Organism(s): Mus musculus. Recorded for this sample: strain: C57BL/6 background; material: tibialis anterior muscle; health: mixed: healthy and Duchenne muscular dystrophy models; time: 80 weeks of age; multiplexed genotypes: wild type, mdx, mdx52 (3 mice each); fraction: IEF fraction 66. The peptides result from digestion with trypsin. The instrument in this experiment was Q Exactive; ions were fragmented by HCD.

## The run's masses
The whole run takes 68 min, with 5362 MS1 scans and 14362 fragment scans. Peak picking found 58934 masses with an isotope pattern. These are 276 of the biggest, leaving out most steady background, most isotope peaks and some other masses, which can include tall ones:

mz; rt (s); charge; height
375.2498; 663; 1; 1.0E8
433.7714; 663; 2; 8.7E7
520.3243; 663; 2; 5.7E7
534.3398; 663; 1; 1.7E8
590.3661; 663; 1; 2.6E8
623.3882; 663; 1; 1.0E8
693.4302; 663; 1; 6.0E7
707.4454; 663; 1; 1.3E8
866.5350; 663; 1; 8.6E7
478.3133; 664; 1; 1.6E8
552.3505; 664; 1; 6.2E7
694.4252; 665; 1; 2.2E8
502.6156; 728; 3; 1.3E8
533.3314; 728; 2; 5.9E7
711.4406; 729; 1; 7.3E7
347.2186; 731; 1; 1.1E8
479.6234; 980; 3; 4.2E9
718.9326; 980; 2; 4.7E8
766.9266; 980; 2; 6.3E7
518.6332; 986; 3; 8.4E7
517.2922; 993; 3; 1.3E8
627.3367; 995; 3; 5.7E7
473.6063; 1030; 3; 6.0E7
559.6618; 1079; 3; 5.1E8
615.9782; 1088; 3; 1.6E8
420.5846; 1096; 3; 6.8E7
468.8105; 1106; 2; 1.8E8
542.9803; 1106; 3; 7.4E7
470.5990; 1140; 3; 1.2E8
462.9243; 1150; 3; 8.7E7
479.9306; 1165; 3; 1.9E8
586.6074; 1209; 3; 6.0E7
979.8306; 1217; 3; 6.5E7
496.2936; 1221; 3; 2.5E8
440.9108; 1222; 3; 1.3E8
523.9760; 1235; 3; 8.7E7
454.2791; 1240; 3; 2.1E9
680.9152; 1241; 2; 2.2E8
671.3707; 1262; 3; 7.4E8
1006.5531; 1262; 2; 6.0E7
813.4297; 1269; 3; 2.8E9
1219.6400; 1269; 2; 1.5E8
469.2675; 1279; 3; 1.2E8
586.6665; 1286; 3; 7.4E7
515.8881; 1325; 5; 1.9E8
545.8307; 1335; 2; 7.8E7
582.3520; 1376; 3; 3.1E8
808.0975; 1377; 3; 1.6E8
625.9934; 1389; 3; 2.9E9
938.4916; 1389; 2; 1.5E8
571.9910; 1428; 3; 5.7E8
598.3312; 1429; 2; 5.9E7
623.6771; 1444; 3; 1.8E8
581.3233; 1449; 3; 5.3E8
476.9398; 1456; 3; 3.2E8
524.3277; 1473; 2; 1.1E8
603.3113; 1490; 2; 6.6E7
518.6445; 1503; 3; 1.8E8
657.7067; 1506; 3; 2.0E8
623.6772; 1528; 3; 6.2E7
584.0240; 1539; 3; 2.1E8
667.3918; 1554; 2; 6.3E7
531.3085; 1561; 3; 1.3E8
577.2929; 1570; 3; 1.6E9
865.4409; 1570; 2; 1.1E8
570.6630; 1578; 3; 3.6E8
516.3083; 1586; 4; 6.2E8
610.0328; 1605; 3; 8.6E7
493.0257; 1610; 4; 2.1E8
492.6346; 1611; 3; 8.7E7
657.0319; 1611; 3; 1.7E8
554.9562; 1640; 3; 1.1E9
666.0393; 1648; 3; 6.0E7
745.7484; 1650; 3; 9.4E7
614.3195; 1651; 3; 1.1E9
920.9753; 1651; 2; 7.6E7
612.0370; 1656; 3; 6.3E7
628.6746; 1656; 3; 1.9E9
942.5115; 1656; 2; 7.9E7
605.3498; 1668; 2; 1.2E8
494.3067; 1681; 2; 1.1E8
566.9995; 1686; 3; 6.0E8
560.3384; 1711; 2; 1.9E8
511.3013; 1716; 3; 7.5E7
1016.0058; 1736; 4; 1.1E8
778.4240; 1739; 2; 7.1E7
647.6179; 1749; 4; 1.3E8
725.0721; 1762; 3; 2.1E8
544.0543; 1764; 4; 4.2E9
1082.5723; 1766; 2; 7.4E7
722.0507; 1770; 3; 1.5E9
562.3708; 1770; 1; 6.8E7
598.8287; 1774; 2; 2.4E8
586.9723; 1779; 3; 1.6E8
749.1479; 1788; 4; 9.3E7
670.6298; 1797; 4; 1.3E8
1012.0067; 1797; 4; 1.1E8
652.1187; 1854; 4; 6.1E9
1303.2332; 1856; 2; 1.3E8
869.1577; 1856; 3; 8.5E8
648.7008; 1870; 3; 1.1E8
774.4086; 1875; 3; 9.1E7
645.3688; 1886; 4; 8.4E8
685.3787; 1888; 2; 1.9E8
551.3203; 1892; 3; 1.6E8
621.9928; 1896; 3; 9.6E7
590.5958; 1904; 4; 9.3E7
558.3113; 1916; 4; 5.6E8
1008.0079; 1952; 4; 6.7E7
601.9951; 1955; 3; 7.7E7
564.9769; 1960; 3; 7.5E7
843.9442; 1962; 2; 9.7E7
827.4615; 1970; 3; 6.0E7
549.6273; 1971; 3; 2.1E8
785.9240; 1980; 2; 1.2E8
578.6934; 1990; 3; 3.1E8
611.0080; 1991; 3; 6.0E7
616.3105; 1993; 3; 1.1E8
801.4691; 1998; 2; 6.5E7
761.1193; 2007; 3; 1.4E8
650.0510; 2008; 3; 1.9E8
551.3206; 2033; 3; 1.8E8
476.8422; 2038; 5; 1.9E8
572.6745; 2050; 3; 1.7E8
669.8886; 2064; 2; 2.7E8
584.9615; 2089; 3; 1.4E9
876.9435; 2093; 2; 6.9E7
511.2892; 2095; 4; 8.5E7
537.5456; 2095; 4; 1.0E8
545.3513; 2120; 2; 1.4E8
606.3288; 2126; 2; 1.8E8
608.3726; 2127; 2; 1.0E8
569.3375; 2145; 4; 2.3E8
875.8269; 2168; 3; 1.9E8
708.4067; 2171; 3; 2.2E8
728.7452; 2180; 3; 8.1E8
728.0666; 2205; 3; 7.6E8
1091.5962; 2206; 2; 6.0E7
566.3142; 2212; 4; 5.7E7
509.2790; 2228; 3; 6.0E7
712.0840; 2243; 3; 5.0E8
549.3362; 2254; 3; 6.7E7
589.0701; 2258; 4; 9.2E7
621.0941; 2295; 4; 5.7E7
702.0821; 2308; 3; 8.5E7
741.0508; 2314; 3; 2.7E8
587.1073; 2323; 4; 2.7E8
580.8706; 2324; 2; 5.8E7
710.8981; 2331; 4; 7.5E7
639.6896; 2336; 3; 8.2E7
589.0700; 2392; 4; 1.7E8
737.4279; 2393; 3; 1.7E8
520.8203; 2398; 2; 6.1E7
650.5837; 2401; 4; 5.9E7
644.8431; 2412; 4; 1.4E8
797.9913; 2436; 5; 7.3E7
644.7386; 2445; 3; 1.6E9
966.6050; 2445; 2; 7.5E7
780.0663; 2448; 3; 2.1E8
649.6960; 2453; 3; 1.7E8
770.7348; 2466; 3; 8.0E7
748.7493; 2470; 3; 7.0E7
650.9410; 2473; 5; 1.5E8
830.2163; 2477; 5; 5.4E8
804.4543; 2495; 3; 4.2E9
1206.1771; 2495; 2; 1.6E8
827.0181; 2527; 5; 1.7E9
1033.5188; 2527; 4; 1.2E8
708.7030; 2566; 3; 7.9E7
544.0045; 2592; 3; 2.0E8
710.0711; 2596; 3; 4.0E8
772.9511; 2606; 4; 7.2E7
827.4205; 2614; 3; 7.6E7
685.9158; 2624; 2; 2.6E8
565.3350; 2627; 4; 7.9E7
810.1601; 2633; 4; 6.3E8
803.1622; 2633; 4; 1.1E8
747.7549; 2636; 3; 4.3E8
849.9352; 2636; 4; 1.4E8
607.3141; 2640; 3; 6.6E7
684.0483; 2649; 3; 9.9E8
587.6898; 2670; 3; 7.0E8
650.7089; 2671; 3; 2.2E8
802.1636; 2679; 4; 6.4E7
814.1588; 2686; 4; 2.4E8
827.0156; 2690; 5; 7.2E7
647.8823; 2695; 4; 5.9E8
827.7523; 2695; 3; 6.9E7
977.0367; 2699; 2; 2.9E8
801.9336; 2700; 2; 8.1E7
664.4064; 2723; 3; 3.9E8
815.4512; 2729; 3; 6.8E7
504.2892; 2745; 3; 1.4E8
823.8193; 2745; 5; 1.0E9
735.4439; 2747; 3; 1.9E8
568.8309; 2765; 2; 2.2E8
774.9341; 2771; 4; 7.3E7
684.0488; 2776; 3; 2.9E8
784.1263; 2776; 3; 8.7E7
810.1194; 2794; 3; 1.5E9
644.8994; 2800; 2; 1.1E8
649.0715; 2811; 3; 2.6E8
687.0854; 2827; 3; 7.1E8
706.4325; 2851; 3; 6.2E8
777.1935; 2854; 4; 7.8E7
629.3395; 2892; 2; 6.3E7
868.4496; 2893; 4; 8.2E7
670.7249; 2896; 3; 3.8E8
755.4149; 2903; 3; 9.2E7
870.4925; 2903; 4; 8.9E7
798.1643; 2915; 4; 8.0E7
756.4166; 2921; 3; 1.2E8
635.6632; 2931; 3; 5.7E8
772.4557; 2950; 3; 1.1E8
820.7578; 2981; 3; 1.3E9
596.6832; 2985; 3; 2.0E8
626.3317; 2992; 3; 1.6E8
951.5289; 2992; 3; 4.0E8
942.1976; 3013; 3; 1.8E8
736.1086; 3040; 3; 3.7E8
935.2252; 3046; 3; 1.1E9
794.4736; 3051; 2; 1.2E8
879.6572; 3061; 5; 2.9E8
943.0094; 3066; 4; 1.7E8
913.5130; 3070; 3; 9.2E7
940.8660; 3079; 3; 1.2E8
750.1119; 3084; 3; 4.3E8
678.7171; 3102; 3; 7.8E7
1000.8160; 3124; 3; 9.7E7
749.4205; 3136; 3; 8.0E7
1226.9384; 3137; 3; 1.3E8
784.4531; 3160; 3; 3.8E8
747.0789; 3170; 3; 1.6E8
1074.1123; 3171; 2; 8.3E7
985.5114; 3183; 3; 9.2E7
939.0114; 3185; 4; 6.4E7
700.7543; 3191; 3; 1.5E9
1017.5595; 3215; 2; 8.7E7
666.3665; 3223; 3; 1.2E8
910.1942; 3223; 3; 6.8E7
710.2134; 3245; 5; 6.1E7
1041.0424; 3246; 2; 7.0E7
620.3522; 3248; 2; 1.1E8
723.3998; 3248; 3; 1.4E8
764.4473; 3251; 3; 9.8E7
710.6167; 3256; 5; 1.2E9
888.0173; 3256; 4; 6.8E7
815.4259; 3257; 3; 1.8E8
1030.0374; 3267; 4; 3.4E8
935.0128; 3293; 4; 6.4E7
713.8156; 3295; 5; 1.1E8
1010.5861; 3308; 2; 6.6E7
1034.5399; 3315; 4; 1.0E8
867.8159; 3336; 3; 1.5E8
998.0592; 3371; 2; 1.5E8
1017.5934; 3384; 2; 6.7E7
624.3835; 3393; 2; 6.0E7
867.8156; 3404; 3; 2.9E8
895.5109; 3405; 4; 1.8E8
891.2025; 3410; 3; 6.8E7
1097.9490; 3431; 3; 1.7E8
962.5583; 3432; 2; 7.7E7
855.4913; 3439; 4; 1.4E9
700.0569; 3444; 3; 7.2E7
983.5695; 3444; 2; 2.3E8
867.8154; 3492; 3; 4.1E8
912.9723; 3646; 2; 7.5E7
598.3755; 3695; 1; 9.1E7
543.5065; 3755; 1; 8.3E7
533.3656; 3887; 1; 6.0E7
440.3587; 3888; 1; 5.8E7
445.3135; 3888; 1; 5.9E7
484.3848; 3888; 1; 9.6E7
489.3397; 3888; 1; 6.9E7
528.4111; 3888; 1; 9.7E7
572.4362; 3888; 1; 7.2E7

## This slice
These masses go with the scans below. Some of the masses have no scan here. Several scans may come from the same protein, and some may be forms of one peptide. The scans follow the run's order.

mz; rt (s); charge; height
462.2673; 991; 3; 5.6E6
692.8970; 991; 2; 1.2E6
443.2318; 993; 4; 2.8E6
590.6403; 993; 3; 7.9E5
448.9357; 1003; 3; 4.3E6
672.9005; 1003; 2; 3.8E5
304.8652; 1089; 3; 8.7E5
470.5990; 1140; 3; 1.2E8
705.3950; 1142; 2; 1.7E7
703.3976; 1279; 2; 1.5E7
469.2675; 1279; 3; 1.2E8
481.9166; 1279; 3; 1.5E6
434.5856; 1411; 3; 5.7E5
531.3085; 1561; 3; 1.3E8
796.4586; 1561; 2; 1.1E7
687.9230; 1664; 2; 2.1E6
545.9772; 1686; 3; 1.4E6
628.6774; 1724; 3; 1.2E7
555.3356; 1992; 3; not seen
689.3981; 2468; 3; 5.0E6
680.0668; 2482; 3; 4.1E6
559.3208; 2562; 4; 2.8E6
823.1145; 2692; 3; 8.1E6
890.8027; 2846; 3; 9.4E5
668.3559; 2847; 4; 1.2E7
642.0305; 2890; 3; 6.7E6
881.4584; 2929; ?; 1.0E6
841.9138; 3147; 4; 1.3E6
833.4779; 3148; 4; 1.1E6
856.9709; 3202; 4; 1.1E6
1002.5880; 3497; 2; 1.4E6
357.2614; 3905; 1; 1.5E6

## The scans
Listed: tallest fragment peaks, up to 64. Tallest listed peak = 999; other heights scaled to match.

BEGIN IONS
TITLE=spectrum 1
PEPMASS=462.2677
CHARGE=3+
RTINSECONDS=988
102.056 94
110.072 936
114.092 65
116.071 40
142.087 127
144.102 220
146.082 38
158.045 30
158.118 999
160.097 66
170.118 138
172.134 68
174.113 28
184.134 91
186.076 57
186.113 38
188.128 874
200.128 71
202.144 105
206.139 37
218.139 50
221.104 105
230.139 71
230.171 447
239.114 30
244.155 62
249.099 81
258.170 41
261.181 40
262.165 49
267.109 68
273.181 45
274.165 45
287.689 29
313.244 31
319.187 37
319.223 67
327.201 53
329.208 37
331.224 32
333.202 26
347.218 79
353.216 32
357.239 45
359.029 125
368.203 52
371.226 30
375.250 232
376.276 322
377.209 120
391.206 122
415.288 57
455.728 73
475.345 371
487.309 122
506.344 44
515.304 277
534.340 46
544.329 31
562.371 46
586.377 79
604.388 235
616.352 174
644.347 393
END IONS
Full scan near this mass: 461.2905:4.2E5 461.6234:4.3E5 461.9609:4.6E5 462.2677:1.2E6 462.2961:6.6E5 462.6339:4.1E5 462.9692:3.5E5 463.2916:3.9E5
Interpretation: [TMT6plex]-GK[Succinyl]EHEVK[TMT6plex]
Confidence: very likely, 90%
Protein: Laminin subunit gamma-1 (Lamc1, P02468)
Peaks accounted for: 110.072 -> imm(H), 230.171 -> tag ion, 644.347 -> b3, 475.345 -> y2, 376.276 -> y1, 515.304 -> b2, 604.388 -> y3, 616.352 -> a3, 391.206 -> b4(2+), 487.309 -> a2, 102.056 -> imm(E), 586.377 -> y3-H2O, 455.728 -> b5(2+), 371.226 -> y4(2+)

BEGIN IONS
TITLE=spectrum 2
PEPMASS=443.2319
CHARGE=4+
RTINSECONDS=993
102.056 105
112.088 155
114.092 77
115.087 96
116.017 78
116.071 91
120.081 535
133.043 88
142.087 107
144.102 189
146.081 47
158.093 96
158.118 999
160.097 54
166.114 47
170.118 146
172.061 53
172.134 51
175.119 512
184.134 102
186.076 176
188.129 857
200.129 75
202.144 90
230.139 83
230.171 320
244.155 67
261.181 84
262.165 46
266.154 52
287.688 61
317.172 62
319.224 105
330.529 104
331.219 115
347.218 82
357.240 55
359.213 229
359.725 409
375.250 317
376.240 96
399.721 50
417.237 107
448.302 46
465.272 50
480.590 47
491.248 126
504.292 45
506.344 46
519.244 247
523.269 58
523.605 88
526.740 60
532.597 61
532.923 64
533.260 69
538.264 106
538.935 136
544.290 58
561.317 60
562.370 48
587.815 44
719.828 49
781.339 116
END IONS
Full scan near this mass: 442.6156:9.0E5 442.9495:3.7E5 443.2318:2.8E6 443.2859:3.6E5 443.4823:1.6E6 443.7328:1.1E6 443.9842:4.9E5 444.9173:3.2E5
Interpretation: [TMT6plex]-EC[Carbamidomethyl]FDRDGK[TMT6plex]ER
Confidence: near certain, 99%
Protein: Major vault protein (Mvp, Q9EQK5)
Peaks accounted for: 120.081 -> imm(F), 175.119 -> y1, 359.725 -> y4(2+), 230.171 -> tag ion, 519.244 -> b2, 359.213 -> b1, 112.088 -> imm(R-NH3), 491.248 -> a2, 781.339 -> b4, 417.237 -> y5(2+), 102.056 -> imm(E), 330.529 -> y6(3+), 158.093 -> y1-NH3, 133.043 -> imm(C(cam)), 532.597 -> b9(3+), 526.740 -> b6(2+), 544.290 -> y7-NH3(2+)

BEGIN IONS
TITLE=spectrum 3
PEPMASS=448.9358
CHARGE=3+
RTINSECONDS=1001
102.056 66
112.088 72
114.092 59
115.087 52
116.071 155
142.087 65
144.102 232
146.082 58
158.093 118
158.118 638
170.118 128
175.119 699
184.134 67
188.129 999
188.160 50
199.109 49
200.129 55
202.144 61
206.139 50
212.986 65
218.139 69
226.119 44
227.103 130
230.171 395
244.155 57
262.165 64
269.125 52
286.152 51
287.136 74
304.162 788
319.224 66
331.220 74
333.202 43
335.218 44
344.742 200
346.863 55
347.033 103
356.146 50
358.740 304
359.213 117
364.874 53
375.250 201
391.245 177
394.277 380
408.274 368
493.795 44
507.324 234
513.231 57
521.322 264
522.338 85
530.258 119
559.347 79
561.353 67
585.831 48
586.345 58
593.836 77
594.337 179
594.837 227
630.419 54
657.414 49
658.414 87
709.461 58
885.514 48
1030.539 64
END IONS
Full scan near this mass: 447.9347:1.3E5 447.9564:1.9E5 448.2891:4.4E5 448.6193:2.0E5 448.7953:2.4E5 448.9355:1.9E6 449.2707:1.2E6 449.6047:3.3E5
Interpretation: [TMT6plex]-EK[TMT6plex]VPEER
Confidence: very likely, 95%
Protein: Protein cordon-bleu (Cobl, Q5NBX1)
Peaks accounted for: 304.162 -> y2, 175.119 -> y1, 230.171 -> tag ion, 408.274 -> b3(2+), 358.740 -> b2(2+), 521.322 -> b5(2+), 530.258 -> y4, 158.093 -> y1-NH3, 359.213 -> b1, 331.220 -> a1, 287.136 -> y2-NH3, 112.088 -> imm(R-NH3), 102.056 -> imm(E), 513.231 -> y4-NH3, 286.152 -> y2-H2O, 356.146 -> int PEE, 493.795 -> y6(2+)

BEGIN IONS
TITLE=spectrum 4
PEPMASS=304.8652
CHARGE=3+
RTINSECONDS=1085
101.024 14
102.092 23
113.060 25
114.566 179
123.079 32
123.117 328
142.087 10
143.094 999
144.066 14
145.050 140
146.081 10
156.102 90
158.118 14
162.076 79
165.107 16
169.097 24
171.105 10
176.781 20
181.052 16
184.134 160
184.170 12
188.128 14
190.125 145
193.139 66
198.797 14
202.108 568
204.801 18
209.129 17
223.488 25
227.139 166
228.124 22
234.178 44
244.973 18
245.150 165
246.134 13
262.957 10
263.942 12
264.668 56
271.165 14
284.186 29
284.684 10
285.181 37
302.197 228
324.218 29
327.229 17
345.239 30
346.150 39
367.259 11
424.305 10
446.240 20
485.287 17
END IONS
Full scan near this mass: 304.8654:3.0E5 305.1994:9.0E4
Interpretation: unassigned

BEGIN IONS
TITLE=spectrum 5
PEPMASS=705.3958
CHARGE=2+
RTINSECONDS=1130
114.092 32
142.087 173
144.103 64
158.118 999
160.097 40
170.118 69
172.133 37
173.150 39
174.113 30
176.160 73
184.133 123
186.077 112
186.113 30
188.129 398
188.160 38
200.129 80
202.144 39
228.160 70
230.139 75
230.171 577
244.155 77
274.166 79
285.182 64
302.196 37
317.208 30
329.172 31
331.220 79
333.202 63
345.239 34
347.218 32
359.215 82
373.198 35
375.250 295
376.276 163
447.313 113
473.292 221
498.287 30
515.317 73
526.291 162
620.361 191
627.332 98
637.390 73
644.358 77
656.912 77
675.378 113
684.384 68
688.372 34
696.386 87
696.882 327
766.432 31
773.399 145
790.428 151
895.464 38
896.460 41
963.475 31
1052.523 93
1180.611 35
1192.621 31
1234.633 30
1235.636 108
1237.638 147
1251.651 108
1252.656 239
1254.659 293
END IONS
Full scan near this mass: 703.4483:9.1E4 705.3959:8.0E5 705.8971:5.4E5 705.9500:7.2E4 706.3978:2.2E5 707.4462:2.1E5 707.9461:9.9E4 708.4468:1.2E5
Interpretation: [TMT6plex]-EREEW[Trp->Kynurenin]AK[TMT6plex]
Confidence: very likely, 90%
Protein: Cytochrome b-c1 complex subunit 7 (Uqcrb, Q9D855)
Peaks accounted for: 230.171 -> tag ion, 696.882 -> parent-NH3(2+), 620.361 -> y3-NH3, 376.276 -> y1, 526.291 -> y6(2+), 773.399 -> b4, 447.313 -> y2, 627.332 -> b3-NH3, 696.386 -> parent-H2O(2+), 359.215 -> b1, 331.220 -> a1, 644.358 -> b3, 637.390 -> y3, 515.317 -> b2, 896.460 -> y5 M+1, 895.464 -> y5, 766.432 -> y4, 963.475 -> b5, 498.287 -> b2-NH3

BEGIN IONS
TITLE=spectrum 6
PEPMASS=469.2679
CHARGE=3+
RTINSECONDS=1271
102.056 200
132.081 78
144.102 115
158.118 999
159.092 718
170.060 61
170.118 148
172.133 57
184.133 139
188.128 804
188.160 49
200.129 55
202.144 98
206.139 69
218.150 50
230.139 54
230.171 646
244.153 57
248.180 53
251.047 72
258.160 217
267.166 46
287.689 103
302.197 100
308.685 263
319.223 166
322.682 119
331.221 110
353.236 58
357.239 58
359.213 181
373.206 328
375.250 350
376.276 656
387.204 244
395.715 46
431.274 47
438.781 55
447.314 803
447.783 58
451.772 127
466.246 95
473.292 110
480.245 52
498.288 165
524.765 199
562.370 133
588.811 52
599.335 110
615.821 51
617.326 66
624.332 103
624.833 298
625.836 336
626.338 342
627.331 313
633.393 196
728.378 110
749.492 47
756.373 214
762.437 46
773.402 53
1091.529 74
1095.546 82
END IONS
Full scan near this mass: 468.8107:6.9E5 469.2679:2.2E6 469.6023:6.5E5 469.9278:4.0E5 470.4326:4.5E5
Compared with scan 5, the neutral mass is about 4.00 Da lighter. Shared peaks include scan 5's b1, b4, y1 and y2. Shifted by that mass: that scan's y3 to 633.393, y4 to 762.437.
Interpretation: [TMT6plex]-EREEWAK[TMT6plex]
Confidence: near certain, 99%
Protein: Cytochrome b-c1 complex subunit 7 (Uqcrb, Q9D855)
Peaks accounted for: 447.314 -> y2, 159.092 -> imm(W), 376.276 -> y1, 230.171 -> tag ion, 373.206 -> y4-NH3(2+), 627.331 -> b3-NH3, 308.685 -> y3-NH3(2+), 387.204 -> b4(2+), 258.160 -> b2(2+), 756.373 -> b4-NH3, 102.056 -> imm(E), 633.393 -> y3, 359.213 -> b1, 498.288 -> b2-NH3, 322.682 -> b3(2+), 331.221 -> a1, 773.402 -> b4, 480.245 -> b5(2+), 762.437 -> y4

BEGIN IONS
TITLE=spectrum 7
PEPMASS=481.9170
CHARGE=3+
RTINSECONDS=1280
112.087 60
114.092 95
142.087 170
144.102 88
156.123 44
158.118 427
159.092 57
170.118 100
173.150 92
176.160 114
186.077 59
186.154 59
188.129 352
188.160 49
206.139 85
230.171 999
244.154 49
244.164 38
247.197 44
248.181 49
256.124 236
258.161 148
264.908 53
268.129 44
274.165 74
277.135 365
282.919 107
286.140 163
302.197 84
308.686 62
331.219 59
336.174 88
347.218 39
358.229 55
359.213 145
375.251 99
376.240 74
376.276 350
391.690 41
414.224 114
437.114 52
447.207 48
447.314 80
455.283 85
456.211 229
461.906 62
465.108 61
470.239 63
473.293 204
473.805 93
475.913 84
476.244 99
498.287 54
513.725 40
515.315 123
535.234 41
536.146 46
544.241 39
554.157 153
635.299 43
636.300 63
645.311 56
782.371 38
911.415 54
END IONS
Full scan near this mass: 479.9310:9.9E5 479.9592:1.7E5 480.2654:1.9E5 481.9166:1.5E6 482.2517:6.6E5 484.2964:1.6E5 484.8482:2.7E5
Against scan 6, this peptide measures about 37.95 Da heavier. Shared peaks include that scan's b1, b2(2+), y1 and y2.
Interpretation: [TMT6plex]-EREEWAK[TMT6plex] plus a calcium ion in place of two protons (+37.947 Da), site not determined
Confidence: very likely, 90%
Protein: Cytochrome b-c1 complex subunit 7 (Uqcrb, Q9D855)
Peaks accounted for: 230.171 -> tag ion, 376.276 -> y1, 456.211 -> y5-H2O(2+), 554.157 -> int EE[Cation:Ca]WA, 258.161 -> b2(2+), 359.213 -> b1, 515.315 -> b2, 476.244 -> parent-NH3(3+), 475.913 -> parent-H2O(3+), 447.314 -> y2, 308.686 -> y3-NH3(2+), 112.087 -> imm(R-NH3), 331.219 -> a1, 159.092 -> imm(W), 498.287 -> b2-NH3, 911.415 -> y5-H2O, 391.690 -> y4-H2O(2+), 782.371 -> y4-H2O

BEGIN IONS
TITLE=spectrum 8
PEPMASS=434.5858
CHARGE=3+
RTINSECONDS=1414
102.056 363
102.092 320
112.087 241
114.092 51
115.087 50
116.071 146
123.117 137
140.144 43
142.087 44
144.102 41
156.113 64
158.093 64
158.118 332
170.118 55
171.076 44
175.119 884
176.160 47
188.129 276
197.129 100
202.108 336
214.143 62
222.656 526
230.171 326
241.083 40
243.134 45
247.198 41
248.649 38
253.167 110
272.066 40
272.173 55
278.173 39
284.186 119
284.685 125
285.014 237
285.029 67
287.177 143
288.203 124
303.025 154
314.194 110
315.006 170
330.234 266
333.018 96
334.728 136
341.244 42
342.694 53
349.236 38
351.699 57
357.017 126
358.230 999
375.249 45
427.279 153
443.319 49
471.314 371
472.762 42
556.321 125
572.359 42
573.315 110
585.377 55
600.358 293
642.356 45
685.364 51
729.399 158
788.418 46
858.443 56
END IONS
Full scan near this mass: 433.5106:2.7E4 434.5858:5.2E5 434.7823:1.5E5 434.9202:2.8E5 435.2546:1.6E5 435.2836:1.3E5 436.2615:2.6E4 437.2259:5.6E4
Interpretation: [TMT6plex]-QLEEELRR
Confidence: near certain, 98%
Protein: Centrosomal protein of 135 kDa (Cep135, Q6P5D4) (or a close relative)
Peaks accounted for: 358.230 -> b1, 175.119 -> y1, 222.656 -> y3(2+), 471.314 -> b2, 102.056 -> imm(E), 230.171 -> tag ion, 600.358 -> b3, 330.234 -> a1, 112.087 -> imm(R-NH3), 729.399 -> b4, 427.279 -> y3-NH3, 287.177 -> y4(2+), 556.321 -> y4-NH3, 314.194 -> y2-NH3, 158.093 -> y1-NH3, 214.143 -> y3-NH3(2+), 351.699 -> y5(2+), 858.443 -> b5, 342.694 -> y5-H2O(2+), 685.364 -> y5-NH3, 443.319 -> a2, 243.134 -> int LE, 572.359 -> a3, 472.762 -> y7(2+), 278.173 -> y4-H2O(2+)

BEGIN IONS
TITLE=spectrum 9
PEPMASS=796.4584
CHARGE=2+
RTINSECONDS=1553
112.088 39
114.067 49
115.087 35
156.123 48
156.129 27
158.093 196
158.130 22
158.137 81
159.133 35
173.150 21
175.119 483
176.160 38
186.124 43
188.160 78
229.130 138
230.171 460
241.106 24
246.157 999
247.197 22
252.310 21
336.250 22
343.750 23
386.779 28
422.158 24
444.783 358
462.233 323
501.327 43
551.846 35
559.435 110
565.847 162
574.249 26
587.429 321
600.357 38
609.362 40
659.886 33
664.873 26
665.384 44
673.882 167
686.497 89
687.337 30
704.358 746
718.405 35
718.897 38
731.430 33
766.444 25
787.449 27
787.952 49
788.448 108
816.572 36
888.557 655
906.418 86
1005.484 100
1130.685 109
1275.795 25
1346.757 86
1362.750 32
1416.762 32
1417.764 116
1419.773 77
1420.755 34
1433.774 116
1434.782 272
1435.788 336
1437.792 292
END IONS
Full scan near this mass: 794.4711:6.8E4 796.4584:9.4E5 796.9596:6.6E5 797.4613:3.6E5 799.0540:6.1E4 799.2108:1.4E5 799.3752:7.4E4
Interpretation: [TMT6plex]-K[TMT6plex]VSDLESEAR
Confidence: near certain, 99%
Protein: Laminin subunit gamma-1 (Lamc1, P02468)
Peaks accounted for: 246.157 -> y2, 704.358 -> y6, 888.557 -> b4, 175.119 -> y1, 230.171 -> tag ion, 462.233 -> y4, 587.429 -> b1, 158.093 -> y1-NH3, 673.882 -> b8(2+), 565.847 -> b6(2+), 229.130 -> y2-NH3, 559.435 -> a1, 1130.685 -> b6, 1005.484 -> y9, 686.497 -> b2, 1346.757 -> b8, 906.418 -> y8, 787.952 -> parent-NH3(2+), 501.327 -> b5(2+), 609.362 -> b7(2+), 112.088 -> imm(R-NH3), 600.357 -> b7-H2O(2+), 687.337 -> y6-NH3, 787.449 -> parent-H2O(2+), 664.873 -> b8-H2O(2+), 574.249 -> y5-NH3

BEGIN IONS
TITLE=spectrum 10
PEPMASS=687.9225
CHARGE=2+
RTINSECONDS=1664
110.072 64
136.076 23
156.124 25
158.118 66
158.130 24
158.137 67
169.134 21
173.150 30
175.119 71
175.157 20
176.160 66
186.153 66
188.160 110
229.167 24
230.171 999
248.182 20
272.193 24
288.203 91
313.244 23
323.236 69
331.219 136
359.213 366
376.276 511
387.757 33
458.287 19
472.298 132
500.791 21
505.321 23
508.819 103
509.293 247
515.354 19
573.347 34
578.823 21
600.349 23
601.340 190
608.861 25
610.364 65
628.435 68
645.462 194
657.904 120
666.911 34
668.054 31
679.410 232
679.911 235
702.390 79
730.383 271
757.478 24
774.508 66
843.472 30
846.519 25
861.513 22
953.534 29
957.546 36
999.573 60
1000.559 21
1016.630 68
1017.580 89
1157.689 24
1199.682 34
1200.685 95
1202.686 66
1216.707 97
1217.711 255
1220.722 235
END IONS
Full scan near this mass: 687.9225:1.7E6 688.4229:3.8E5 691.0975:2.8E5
Interpretation: [TMT6plex]-ELEEIRK[TMT6plex]
Confidence: toss-up, 50%
Alternative assignments: [TMT6plex]-ELEELRK[TMT6plex] (toss-up, 50%)
Leucine and isoleucine cannot be told apart here.
Protein: Ubiquitin-conjugating enzyme E2 L3 (Ube2l3, P68037) (or a close relative)
Fragments explained for the first candidate: 230.171 -> tag ion, 376.276 -> y1, 359.213 -> b1, 730.383 -> b4, 679.911 -> parent-NH3(2+) M+1, 679.410 -> parent-NH3(2+), 645.462 -> y3, 601.340 -> b3, 331.219 -> a1, 472.298 -> b2, 508.819 -> y6(2+), 702.390 -> a4, 628.435 -> y3-NH3, 1016.630 -> y6, 774.508 -> y4, 999.573 -> b6, 573.347 -> a3, 387.757 -> y4(2+), 843.472 -> b5, 757.478 -> y4-NH3, 515.354 -> y2-NH3

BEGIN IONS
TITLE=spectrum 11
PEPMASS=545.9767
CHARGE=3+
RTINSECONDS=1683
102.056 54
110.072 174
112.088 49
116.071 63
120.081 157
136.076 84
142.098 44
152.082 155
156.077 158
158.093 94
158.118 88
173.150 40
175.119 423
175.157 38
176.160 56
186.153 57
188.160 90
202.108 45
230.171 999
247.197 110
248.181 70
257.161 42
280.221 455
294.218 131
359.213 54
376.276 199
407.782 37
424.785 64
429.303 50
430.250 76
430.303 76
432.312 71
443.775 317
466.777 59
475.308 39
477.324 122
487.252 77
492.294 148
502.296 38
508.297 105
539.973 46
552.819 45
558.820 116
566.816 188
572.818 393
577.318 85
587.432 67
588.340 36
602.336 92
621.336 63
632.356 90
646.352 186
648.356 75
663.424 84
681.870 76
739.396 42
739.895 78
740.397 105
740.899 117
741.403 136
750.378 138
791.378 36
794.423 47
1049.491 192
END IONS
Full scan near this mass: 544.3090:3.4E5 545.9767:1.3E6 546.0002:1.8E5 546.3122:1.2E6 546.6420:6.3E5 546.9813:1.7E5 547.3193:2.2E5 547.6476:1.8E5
Interpretation: [TMT6plex]-K[TMT6plex]PSDEEFAVR
Confidence: near certain, 99%
Protein: Rho guanine nucleotide exchange factor 7 (Arhgef7, Q9ES28)
Peaks accounted for: 230.171 -> tag ion, 175.119 -> y1, 572.818 -> b6(2+), 443.775 -> b4(2+), 1049.491 -> y9, 646.352 -> b7(2+), 120.081 -> imm(F), 492.294 -> y4, 750.378 -> y6, 294.218 -> b1(2+), 508.297 -> b5(2+), 158.093 -> y1-NH3, 681.870 -> b8(2+), 587.432 -> b1, 621.336 -> y5, 102.056 -> imm(E), 112.088 -> imm(R-NH3), 539.973 -> parent-H2O(3+), 257.161 -> y2-NH3

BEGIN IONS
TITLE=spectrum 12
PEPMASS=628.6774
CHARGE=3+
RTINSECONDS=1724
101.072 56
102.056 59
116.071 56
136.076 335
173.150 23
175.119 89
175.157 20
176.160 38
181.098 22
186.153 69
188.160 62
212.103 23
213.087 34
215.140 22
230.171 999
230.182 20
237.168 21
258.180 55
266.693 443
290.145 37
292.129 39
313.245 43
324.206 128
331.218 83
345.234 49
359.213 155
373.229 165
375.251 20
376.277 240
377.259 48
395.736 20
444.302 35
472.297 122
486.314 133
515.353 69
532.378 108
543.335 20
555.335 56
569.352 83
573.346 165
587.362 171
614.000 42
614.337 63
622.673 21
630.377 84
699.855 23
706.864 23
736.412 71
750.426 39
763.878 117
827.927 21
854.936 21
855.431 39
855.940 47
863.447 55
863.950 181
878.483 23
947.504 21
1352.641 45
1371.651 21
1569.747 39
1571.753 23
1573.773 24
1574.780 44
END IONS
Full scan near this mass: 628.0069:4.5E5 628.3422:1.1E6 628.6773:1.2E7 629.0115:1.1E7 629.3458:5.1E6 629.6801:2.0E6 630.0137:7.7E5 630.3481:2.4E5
Interpretation: [TMT6plex]-E[Methyl]LTYQSEE[Methyl]DRK[TMT6plex]
Confidence: likely, 75%
Alternative assignments: [TMT6plex]-E[Methyl]LTYQSE[Methyl]EDRK[TMT6plex] (long shot, 5%)
Same sequence; the site is what is uncertain.
Protein: Myosin-3 (Myh3, P13541), if the peptide is right
Fragments explained for the first candidate: 230.171 -> tag ion, 266.693 -> y2(2+), 136.076 -> imm(Y), 376.277 -> y1, 587.362 -> b3, 373.229 -> b1, 486.314 -> b2, 324.206 -> y3(2+), 532.378 -> y2, 630.377 -> y3-NH3, 569.352 -> b3-H2O, 515.353 -> y2-NH3, 102.056 -> imm(E), 101.072 -> imm(Q), 258.180 -> y2-NH3(2+), 345.234 -> a1, 1352.641 -> b9, 292.129 -> int YQ, 750.426 -> b4, 699.855 -> y9(2+), 878.483 -> b5, 215.140 -> int LT, 622.673 -> parent-H2O(3+), 947.504 -> b6-H2O, 395.736 -> y4(2+)

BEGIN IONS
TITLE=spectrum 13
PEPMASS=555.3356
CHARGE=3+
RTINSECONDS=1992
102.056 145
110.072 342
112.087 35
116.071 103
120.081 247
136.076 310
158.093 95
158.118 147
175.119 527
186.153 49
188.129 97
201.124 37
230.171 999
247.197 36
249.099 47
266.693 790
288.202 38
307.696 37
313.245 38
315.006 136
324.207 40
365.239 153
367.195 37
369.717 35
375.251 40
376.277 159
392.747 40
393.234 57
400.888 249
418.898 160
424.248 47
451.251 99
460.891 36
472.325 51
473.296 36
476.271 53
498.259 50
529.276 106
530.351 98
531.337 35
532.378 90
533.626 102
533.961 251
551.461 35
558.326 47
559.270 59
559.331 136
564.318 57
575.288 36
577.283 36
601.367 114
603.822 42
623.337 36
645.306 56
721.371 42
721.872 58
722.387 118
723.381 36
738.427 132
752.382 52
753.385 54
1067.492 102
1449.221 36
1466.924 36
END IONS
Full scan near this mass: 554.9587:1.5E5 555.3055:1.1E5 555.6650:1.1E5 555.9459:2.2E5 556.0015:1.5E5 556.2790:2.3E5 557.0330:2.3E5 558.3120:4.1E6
Interpretation: none found

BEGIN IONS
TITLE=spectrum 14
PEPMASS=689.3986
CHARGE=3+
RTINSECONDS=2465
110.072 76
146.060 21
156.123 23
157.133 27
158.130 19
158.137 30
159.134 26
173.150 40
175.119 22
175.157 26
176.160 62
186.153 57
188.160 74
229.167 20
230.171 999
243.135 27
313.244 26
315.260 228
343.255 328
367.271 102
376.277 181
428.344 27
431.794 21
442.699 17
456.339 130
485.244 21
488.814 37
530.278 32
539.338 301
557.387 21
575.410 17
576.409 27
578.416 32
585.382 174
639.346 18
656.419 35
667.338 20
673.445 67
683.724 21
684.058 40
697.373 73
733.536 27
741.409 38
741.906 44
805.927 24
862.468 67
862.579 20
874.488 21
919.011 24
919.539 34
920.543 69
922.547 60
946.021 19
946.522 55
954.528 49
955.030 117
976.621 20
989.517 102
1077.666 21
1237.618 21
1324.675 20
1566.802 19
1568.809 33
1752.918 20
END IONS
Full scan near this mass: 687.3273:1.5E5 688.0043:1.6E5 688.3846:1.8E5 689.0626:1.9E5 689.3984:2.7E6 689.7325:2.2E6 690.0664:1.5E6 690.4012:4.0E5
Interpretation: [TMT6plex]-ILEAW[Dioxidation]DTNEK[TMT6plex]K[TMT6plex]
Confidence: very likely, 90%
Protein: Serine/threonine-protein phosphatase 6 regulatory subunit 3 (Ppp6r3, Q922D4)
Peaks accounted for: 230.171 -> tag ion, 343.255 -> b1, 539.338 -> y5(2+), 315.260 -> a1, 376.277 -> y1, 585.382 -> b3, 456.339 -> b2, 367.271 -> y2(2+), 989.517 -> b6, 697.373 -> y7-NH3(2+), 862.468 -> y10(2+), 741.906 -> y8(2+) M+1, 684.058 -> parent-NH3(3+) M+1, 741.409 -> y8(2+), 488.814 -> y4(2+), 656.419 -> b4, 428.344 -> a2, 733.536 -> y2, 243.135 -> int LE, 805.927 -> y9(2+), 557.387 -> a3, 683.724 -> parent-NH3(3+), 1077.666 -> y5, 431.794 -> y3(2+), 874.488 -> b5, 976.621 -> y4, 862.579 -> y3

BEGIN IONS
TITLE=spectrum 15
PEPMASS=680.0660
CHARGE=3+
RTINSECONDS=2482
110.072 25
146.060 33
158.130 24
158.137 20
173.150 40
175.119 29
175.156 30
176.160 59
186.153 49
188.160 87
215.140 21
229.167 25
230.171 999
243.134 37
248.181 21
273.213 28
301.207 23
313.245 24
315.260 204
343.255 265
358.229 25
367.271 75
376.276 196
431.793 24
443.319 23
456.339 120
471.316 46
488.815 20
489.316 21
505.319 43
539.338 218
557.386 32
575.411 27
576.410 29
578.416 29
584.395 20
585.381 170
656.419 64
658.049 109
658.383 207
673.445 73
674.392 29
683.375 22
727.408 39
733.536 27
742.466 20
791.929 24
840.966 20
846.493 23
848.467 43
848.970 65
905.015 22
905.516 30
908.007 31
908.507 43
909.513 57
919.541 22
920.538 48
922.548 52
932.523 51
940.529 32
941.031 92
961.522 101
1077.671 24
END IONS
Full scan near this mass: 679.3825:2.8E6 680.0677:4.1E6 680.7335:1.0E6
Relative to scan 14, this peptide measures about 28.00 Da lighter. The peaks in common include that scan's b4, y1, y2, y2(2+), y3(2+), y4(2+), y5 and y5(2+). Shifted by that mass, divided by the ion's charge: that scan's b5 to 846.493, b6 to 961.522, y8(2+) to 727.408, y9(2+) to 791.929, y10(2+) to 848.467.
Interpretation: [TMT6plex]-ILEAW[Trp->Kynurenin]DTNEK[TMT6plex]K[TMT6plex]
Confidence: very likely, 90%
Protein: Serine/threonine-protein phosphatase 6 regulatory subunit 3 (Ppp6r3, Q922D4)
Peaks accounted for: 230.171 -> tag ion, 343.255 -> b1, 539.338 -> y5(2+), 315.260 -> a1, 376.276 -> y1, 585.381 -> b3, 456.339 -> b2, 961.522 -> b6, 367.271 -> y2(2+), 848.970 -> y10(2+) M+1, 656.419 -> b4, 848.467 -> y10(2+), 727.408 -> y8(2+), 557.386 -> a3, 674.392 -> parent-NH3(3+), 733.536 -> y2, 431.793 -> y3(2+), 1077.671 -> y5, 791.929 -> y9(2+), 846.493 -> b5, 683.375 -> y7-NH3(2+), 489.316 -> y4(2+) M+1, 488.815 -> y4(2+)

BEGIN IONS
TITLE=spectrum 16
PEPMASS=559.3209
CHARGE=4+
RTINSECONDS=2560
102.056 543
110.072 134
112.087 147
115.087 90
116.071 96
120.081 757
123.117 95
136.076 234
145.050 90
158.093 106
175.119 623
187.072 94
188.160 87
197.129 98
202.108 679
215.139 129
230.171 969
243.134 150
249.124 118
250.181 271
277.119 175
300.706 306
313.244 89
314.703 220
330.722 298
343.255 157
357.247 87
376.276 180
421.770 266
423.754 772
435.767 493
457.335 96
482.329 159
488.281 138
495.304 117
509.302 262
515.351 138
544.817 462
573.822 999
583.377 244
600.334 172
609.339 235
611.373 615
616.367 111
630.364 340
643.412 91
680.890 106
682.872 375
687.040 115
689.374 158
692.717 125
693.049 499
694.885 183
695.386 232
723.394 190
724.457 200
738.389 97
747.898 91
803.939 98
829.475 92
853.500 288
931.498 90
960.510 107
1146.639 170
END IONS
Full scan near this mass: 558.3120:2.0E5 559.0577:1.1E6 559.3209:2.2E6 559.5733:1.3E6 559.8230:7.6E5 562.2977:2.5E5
Interpretation: [TMT6plex]-IRELEFELEGEQK[TMT6plex]R
Confidence: near certain, 99%
Protein: Myosin-3 (Myh3, P13541)
Peaks accounted for: 573.822 -> b7(2+), 230.171 -> tag ion, 423.754 -> y5(2+), 120.081 -> imm(F), 175.119 -> y1, 611.373 -> b3-NH3, 102.056 -> imm(E), 435.767 -> b5(2+), 544.817 -> y7(2+), 682.872 -> y9(2+), 630.364 -> b8(2+), 330.722 -> y3(2+), 853.500 -> b5-NH3, 250.181 -> b2(2+), 509.302 -> b6(2+), 609.339 -> y8(2+), 695.386 -> b9(2+) M+1, 314.703 -> b3(2+), 724.457 -> b4-NH3, 723.394 -> b10(2+), 694.885 -> b9(2+), 277.119 -> int EF, 600.334 -> y8-H2O(2+), 1146.639 -> b7, 482.329 -> b2-NH3, 343.255 -> b1, 243.134 -> int EL, 112.087 -> imm(R-NH3), 515.351 -> y2-NH3, 215.139 -> int EL-CO, 249.124 -> int EF-CO, 158.093 -> y1-NH3, 803.939 -> y11(2+), 738.389 -> y10-H2O(2+), 187.072 -> int EG, 829.475 -> y5-NH3, 643.412 -> y3-NH3

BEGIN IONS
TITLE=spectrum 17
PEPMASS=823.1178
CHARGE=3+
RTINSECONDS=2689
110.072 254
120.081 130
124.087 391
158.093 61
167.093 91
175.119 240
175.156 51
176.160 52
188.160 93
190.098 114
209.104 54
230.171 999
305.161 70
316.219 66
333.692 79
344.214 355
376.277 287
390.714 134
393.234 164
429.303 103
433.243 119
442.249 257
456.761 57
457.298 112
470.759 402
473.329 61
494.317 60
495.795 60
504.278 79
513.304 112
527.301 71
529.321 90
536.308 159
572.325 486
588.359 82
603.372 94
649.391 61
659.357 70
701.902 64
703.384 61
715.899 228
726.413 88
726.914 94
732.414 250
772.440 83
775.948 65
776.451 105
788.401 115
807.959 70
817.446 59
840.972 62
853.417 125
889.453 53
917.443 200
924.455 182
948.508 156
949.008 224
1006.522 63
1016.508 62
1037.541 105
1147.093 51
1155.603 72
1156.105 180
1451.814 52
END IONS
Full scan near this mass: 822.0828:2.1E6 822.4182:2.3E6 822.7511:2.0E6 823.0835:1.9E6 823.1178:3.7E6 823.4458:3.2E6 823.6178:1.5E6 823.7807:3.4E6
Interpretation: [TMT6plex]-NIDSEEVGK[TMT6plex]IASNSATAFR
Confidence: near certain, 99%
Protein: Collagen alpha-3(VI) chain (Col6a3, E9PWQ3)
Peaks accounted for: 230.171 -> tag ion, 572.325 -> b3, 344.214 -> b1, 175.119 -> y1, 715.899 -> b9(2+), 949.008 -> y16(2+) M+1, 917.443 -> b6, 924.455 -> y9, 948.508 -> y16(2+), 120.081 -> imm(F), 853.417 -> y8, 788.401 -> b5, 457.298 -> b2, 776.451 -> y13(2+) M+1, 1037.541 -> y10, 429.303 -> a2, 726.914 -> y12(2+) M+1, 726.413 -> y12(2+), 772.440 -> b10(2+), 807.959 -> b11(2+), 659.357 -> b4, 305.161 -> y2-NH3, 316.219 -> a1, 775.948 -> y13(2+), 1016.508 -> b7, 158.093 -> y1-NH3, 889.453 -> a6, 1451.814 -> y12

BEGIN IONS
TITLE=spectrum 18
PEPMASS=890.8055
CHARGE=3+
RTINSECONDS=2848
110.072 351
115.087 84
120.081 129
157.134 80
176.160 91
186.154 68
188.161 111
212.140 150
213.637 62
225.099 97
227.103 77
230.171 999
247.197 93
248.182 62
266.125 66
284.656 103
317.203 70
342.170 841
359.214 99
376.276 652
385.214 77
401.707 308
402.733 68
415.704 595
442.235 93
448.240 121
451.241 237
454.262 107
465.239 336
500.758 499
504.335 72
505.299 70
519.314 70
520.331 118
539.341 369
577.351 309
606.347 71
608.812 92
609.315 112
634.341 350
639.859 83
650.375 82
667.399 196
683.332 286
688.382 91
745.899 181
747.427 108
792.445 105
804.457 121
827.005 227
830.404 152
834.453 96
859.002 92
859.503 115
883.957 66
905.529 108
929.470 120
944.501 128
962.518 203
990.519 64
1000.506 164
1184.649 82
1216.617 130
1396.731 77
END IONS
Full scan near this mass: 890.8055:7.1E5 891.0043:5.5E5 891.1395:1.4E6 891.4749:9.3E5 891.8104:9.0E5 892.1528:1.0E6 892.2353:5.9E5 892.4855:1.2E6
Interpretation: [TMT6plex]-SHNDFVAILDLPEGEHQYK[TMT6plex]
Confidence: near certain, 99%
Protein: 5'-AMP-activated protein kinase subunit beta-2 (Prkab2, Q6PAM0)
Peaks accounted for: 230.171 -> tag ion, 342.170 -> b4(2+), 376.276 -> y1, 415.704 -> b5(2+), 500.758 -> b7(2+), 539.341 -> y2, 110.072 -> imm(H), 465.239 -> b6(2+), 683.332 -> b4, 667.399 -> y3, 1000.506 -> b7, 830.404 -> b5, 1216.617 -> y8, 120.081 -> imm(F), 804.457 -> y4, 929.470 -> b6, 609.315 -> y8(2+) M+1, 454.262 -> b2, 284.656 -> b3(2+), 608.812 -> y8(2+), 650.375 -> y3-NH3, 227.103 -> int PE, 317.203 -> b1, 402.733 -> y4(2+), 266.125 -> int HQ, 990.519 -> y6

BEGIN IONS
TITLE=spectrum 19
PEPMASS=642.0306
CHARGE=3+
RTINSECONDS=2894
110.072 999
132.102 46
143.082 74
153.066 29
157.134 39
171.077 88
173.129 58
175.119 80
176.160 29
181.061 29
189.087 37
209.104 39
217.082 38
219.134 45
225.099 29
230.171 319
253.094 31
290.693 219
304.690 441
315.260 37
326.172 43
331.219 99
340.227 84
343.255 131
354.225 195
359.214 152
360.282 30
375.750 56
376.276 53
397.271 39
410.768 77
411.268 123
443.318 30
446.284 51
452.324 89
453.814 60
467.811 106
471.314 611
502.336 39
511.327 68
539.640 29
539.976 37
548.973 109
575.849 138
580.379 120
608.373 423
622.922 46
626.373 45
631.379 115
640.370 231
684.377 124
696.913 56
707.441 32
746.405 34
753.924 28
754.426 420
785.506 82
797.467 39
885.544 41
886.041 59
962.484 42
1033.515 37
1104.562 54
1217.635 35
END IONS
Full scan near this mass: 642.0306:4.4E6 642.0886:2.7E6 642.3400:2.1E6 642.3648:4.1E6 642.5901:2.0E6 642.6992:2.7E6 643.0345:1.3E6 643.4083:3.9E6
Interpretation: [TMT6plex]-LQHVLAASEDELTLR
Confidence: near certain, 99%
Protein: Xin actin-binding repeat-containing protein 2 (Xirp2, Q4U4S6)
Peaks accounted for: 110.072 -> imm(H), 471.314 -> b2, 304.690 -> b3(2+), 608.373 -> b3, 230.171 -> tag ion, 354.225 -> b4(2+), 343.255 -> b1, 580.379 -> a3, 631.379 -> y5, 175.119 -> y1, 410.768 -> b5(2+), 143.082 -> int AA, 1104.562 -> y10, 446.284 -> b6(2+), 962.484 -> y8, 502.336 -> y4, 217.082 -> int SE, 315.260 -> a1, 189.087 -> int SE-CO, 1033.515 -> y9, 1217.635 -> y11, 746.405 -> y6, 707.441 -> b4, 443.318 -> a2

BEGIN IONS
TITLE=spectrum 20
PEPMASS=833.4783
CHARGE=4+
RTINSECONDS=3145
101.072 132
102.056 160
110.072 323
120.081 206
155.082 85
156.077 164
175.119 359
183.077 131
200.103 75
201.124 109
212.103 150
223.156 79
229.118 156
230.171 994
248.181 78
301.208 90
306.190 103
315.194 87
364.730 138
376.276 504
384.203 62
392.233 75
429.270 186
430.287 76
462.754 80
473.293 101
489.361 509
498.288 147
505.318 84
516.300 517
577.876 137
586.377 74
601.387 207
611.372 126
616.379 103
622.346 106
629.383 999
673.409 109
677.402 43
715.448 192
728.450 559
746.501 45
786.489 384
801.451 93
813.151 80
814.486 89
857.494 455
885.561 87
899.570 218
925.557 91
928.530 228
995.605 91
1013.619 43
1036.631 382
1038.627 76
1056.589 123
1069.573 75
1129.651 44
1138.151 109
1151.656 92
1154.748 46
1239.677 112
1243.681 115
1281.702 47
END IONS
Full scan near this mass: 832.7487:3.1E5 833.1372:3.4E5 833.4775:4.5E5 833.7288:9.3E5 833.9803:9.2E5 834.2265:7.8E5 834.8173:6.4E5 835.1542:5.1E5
Interpretation: [TMT6plex]-AQSLVEAQPNVDK[TMT6plex]LVEDHLAVQSLIR
Confidence: near certain, 99%
Protein: 2-oxoglutarate dehydrogenase complex component E1 (Ogdh, Q60597)
Peaks accounted for: 629.383 -> b4, 230.171 -> tag ion, 728.450 -> b5, 516.300 -> b3, 857.494 -> b6, 786.489 -> y7, 1036.631 -> y9, 175.119 -> y1, 110.072 -> imm(H), 928.530 -> b7, 899.570 -> y8, 601.387 -> a4, 715.448 -> y6, 429.270 -> b2, 102.056 -> imm(E), 229.118 -> int VE, 212.103 -> int PN, 498.288 -> y13(3+), 101.072 -> imm(Q), 611.372 -> b4-H2O, 1056.589 -> b8, 201.124 -> int SL, 1138.151 -> y18(2+), 616.379 -> y5, 473.293 -> int DK[TMT6plex], 1151.656 -> y10, 925.557 -> y14(2+), 301.208 -> b1, 200.103 -> int AQ, 586.377 -> int DK[TMT6plex]L, 1129.651 -> y18-NH3(2+)

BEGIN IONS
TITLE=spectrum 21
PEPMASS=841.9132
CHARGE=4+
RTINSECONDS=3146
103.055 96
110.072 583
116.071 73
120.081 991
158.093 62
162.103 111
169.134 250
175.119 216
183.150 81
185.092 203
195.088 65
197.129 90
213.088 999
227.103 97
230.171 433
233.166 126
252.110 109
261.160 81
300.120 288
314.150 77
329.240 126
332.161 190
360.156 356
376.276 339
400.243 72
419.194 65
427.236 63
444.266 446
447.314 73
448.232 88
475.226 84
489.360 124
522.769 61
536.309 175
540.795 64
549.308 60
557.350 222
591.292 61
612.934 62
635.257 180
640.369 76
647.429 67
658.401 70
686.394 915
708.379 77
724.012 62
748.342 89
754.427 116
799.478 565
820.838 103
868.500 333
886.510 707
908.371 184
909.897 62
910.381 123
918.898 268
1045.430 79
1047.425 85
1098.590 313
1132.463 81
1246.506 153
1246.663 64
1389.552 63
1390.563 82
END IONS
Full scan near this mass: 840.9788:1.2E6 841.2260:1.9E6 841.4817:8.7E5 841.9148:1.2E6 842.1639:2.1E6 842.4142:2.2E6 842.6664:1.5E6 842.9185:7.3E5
Interpretation: [TMT6plex]-VDLEISPDFLAVPVGGHE[Methyl]NSHC[Carbamidomethyl]IC[Carbamidomethyl]GNER
Confidence: very likely, 90%
Protein: Pregnancy zone protein (Pzp, Q61838)
Peaks accounted for: 213.088 -> int PD, 120.081 -> imm(F), 686.394 -> b4, 886.510 -> b6, 110.072 -> imm(H), 799.478 -> b5, 444.266 -> b2, 230.171 -> tag ion, 360.156 -> int PDF, 868.500 -> b6-H2O, 1098.590 -> b8, 300.120 -> int SPD, 918.898 -> y16(2+), 169.134 -> int VP-CO, 557.350 -> b3, 175.119 -> y1, 185.092 -> int SP, 908.371 -> y7, 635.257 -> y5, 1246.506 -> y10, 233.166 -> int FL-CO, 329.240 -> b1, 910.381 -> y16-NH3(2+), 252.110 -> int GGH, 820.838 -> y14(2+), 197.129 -> int VP, 748.342 -> y6, 448.232 -> int PVGGH, 475.226 -> y4, 261.160 -> int FL, 1132.463 -> y9, 1045.430 -> y8, 658.401 -> a4, 195.088 -> int GH, 158.093 -> y1-NH3, 909.897 -> y16-H2O(2+), 612.934 -> y16(3+), 591.292 -> int PVGGHE[Methyl]

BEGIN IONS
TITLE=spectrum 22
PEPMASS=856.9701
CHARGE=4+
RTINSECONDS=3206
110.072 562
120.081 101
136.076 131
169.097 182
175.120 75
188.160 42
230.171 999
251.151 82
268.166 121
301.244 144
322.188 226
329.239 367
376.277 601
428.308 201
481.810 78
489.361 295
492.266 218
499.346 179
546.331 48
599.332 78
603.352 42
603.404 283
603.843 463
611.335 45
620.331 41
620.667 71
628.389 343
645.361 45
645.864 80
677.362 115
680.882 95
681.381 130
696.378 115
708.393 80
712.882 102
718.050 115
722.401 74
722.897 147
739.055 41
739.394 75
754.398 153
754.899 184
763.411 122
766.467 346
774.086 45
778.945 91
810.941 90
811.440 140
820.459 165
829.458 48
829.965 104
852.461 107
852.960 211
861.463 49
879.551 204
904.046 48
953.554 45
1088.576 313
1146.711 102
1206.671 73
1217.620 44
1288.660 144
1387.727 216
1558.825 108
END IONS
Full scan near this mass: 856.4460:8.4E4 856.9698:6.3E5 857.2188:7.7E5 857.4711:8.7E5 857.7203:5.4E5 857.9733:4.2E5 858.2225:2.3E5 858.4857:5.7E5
Interpretation: [TMT6plex]-FDK[TMT6plex]IEDM[Oxidation]AM[Oxidation]LTHLNEPAVLYNLK[TMT6plex]
Confidence: near certain, 99%
Protein: Myosin-3 (Myh3, P13541)
Peaks accounted for: 230.171 -> tag ion, 376.277 -> y1, 110.072 -> imm(H), 603.843 -> b6(2+), 766.467 -> y4, 489.361 -> y2, 603.404 -> y3, 492.266 -> b2, 879.551 -> y5, 1288.660 -> y20(2+), 136.076 -> imm(Y), 268.166 -> int PAV, 677.362 -> b7(2+), 852.461 -> parent-H2O(4+), 712.882 -> b8(2+), 1146.711 -> y8, 120.081 -> imm(F), 481.810 -> b4(2+), 1206.671 -> b6, 546.331 -> b5(2+)

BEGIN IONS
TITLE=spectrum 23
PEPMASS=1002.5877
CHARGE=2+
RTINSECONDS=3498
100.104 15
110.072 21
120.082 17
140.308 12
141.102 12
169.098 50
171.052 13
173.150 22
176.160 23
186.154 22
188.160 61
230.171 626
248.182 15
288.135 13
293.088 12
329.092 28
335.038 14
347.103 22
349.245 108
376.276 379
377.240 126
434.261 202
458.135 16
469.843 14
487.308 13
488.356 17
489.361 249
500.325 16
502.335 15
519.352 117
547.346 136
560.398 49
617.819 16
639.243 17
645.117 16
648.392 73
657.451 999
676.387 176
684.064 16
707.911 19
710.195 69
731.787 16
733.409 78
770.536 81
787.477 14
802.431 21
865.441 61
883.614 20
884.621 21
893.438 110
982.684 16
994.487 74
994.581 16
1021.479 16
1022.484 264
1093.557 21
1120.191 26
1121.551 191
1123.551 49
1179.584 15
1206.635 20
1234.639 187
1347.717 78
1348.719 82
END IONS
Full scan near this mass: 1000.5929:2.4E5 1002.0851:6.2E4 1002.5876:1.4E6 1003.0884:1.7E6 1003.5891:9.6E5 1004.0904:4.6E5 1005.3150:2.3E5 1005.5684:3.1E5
Interpretation: [TMT6plex]-FGLEGC[Carbamidomethyl]EVLIPALK[TMT6plex]
Confidence: near certain, 99%
Protein: 2-oxoglutarate dehydrogenase complex component E1 (Ogdh, Q60597)
Peaks accounted for: 657.451 -> y4, 230.171 -> tag ion, 376.276 -> y1, 1022.484 -> b7, 489.361 -> y2, 434.261 -> b2, 1121.551 -> b8, 1234.639 -> b9, 676.387 -> b4, 547.346 -> b3, 377.240 -> b1, 519.352 -> a3, 893.438 -> b6, 349.245 -> a1, 1348.719 -> b10 M+1, 770.536 -> y5, 1347.717 -> b10, 733.409 -> b5, 994.487 -> a7, 648.392 -> a4, 865.441 -> a6, 169.098 -> int PA, 560.398 -> y3, 329.092 -> int EGC[Carbamidomethyl]-H2O, 347.103 -> int EGC[Carbamidomethyl], 884.621 -> y6 M+1, 1093.557 -> a8, 883.614 -> y6, 1206.635 -> a9, 120.082 -> imm(F), 982.684 -> y7, 141.102 -> int PA-CO

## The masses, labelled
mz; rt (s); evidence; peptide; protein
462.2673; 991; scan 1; [TMT6plex]-GK[Succinyl]EHEVK[TMT6plex]; Lamc1
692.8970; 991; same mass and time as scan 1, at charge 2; [TMT6plex]-GK[Succinyl]EHEVK[TMT6plex]; Lamc1
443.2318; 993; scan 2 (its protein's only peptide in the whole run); [TMT6plex]-EC[Carbamidomethyl]FDRDGK[TMT6plex]ER; Mvp (rests on one peptide)
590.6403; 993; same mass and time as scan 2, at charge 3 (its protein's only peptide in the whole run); [TMT6plex]-EC[Carbamidomethyl]FDRDGK[TMT6plex]ER; Mvp (rests on one peptide)
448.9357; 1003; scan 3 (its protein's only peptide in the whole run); [TMT6plex]-EK[TMT6plex]VPEER; Cobl (rests on one peptide)
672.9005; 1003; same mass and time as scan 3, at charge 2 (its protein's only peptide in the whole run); [TMT6plex]-EK[TMT6plex]VPEER; Cobl (rests on one peptide)
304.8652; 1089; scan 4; no label; -
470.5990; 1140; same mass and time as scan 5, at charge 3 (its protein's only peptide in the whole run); [TMT6plex]-EREEW[Trp->Kynurenin]AK[TMT6plex]; Uqcrb (rests on one peptide)
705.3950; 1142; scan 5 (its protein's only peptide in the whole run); [TMT6plex]-EREEW[Trp->Kynurenin]AK[TMT6plex]; Uqcrb (rests on one peptide)
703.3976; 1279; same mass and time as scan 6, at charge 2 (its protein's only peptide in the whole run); [TMT6plex]-EREEWAK[TMT6plex]; Uqcrb (rests on one peptide)
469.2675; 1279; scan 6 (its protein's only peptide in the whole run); [TMT6plex]-EREEWAK[TMT6plex]; Uqcrb (rests on one peptide)
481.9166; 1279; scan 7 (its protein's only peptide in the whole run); [TMT6plex]-EREEWAK[TMT6plex], carrying a calcium ion in place of two protons (+37.947 Da) at an undetermined site; Uqcrb (rests on one peptide)
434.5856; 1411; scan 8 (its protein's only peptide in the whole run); [TMT6plex]-QLEEELRR; Cep135 (or a close relative) (rests on one peptide)
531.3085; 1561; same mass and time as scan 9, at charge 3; [TMT6plex]-K[TMT6plex]VSDLESEAR; Lamc1
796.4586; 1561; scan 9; [TMT6plex]-K[TMT6plex]VSDLESEAR; Lamc1
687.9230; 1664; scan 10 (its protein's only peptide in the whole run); [TMT6plex]-ELEEIRK[TMT6plex] (I or L uncertain); Ube2l3 (or a close relative) (rests on one peptide)
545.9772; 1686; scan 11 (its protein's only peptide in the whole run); [TMT6plex]-K[TMT6plex]PSDEEFAVR; Arhgef7 (rests on one peptide)
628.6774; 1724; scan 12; [TMT6plex]-E[Methyl]LTYQSEE[Methyl]DRK[TMT6plex] (uncertain); Myh3, if the peptide is right
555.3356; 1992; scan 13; no label; -
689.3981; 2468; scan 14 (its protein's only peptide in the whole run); [TMT6plex]-ILEAW[Dioxidation]DTNEK[TMT6plex]K[TMT6plex]; Ppp6r3 (rests on one peptide)
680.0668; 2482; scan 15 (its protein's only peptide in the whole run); [TMT6plex]-ILEAW[Trp->Kynurenin]DTNEK[TMT6plex]K[TMT6plex]; Ppp6r3 (rests on one peptide)
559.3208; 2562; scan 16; [TMT6plex]-IRELEFELEGEQK[TMT6plex]R; Myh3
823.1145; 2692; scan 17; [TMT6plex]-NIDSEEVGK[TMT6plex]IASNSATAFR; Col6a3
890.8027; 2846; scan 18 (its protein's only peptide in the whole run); [TMT6plex]-SHNDFVAILDLPEGEHQYK[TMT6plex]; Prkab2 (rests on one peptide)
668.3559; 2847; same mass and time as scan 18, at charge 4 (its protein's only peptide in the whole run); [TMT6plex]-SHNDFVAILDLPEGEHQYK[TMT6plex]; Prkab2 (rests on one peptide)
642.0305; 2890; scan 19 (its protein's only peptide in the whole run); [TMT6plex]-LQHVLAASEDELTLR; Xirp2 (rests on one peptide)
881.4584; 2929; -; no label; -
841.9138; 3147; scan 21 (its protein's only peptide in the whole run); [TMT6plex]-VDLEISPDFLAVPVGGHE[Methyl]NSHC[Carbamidomethyl]IC[Carbamidomethyl]GNER; Pzp (rests on one peptide)
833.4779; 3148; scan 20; [TMT6plex]-AQSLVEAQPNVDK[TMT6plex]LVEDHLAVQSLIR; Ogdh
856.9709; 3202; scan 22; [TMT6plex]-FDK[TMT6plex]IEDM[Oxidation]AM[Oxidation]LTHLNEPAVLYNLK[TMT6plex]; Myh3
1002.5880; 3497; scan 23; [TMT6plex]-FGLEGC[Carbamidomethyl]EVLIPALK[TMT6plex]; Ogdh
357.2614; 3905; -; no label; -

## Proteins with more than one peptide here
- Scans 1 and 9: 2 peptides of Laminin subunit gamma-1 (Lamc1, P02468). These scans cover residues 1314-1320 and 1555-1564 of its 1607 residues.
- Scans 16 and 22: 2 peptides of Myosin-3 (Myh3, P13541). These scans cover residues 85-107 and 1820-1833 of its 1940 residues. Scan 12 may belong here too.
- Scans 20 and 23: 2 peptides of 2-oxoglutarate dehydrogenase complex component E1 (Ogdh, Q60597). These scans cover residues 110-135 and 278-291 of its 1023 residues.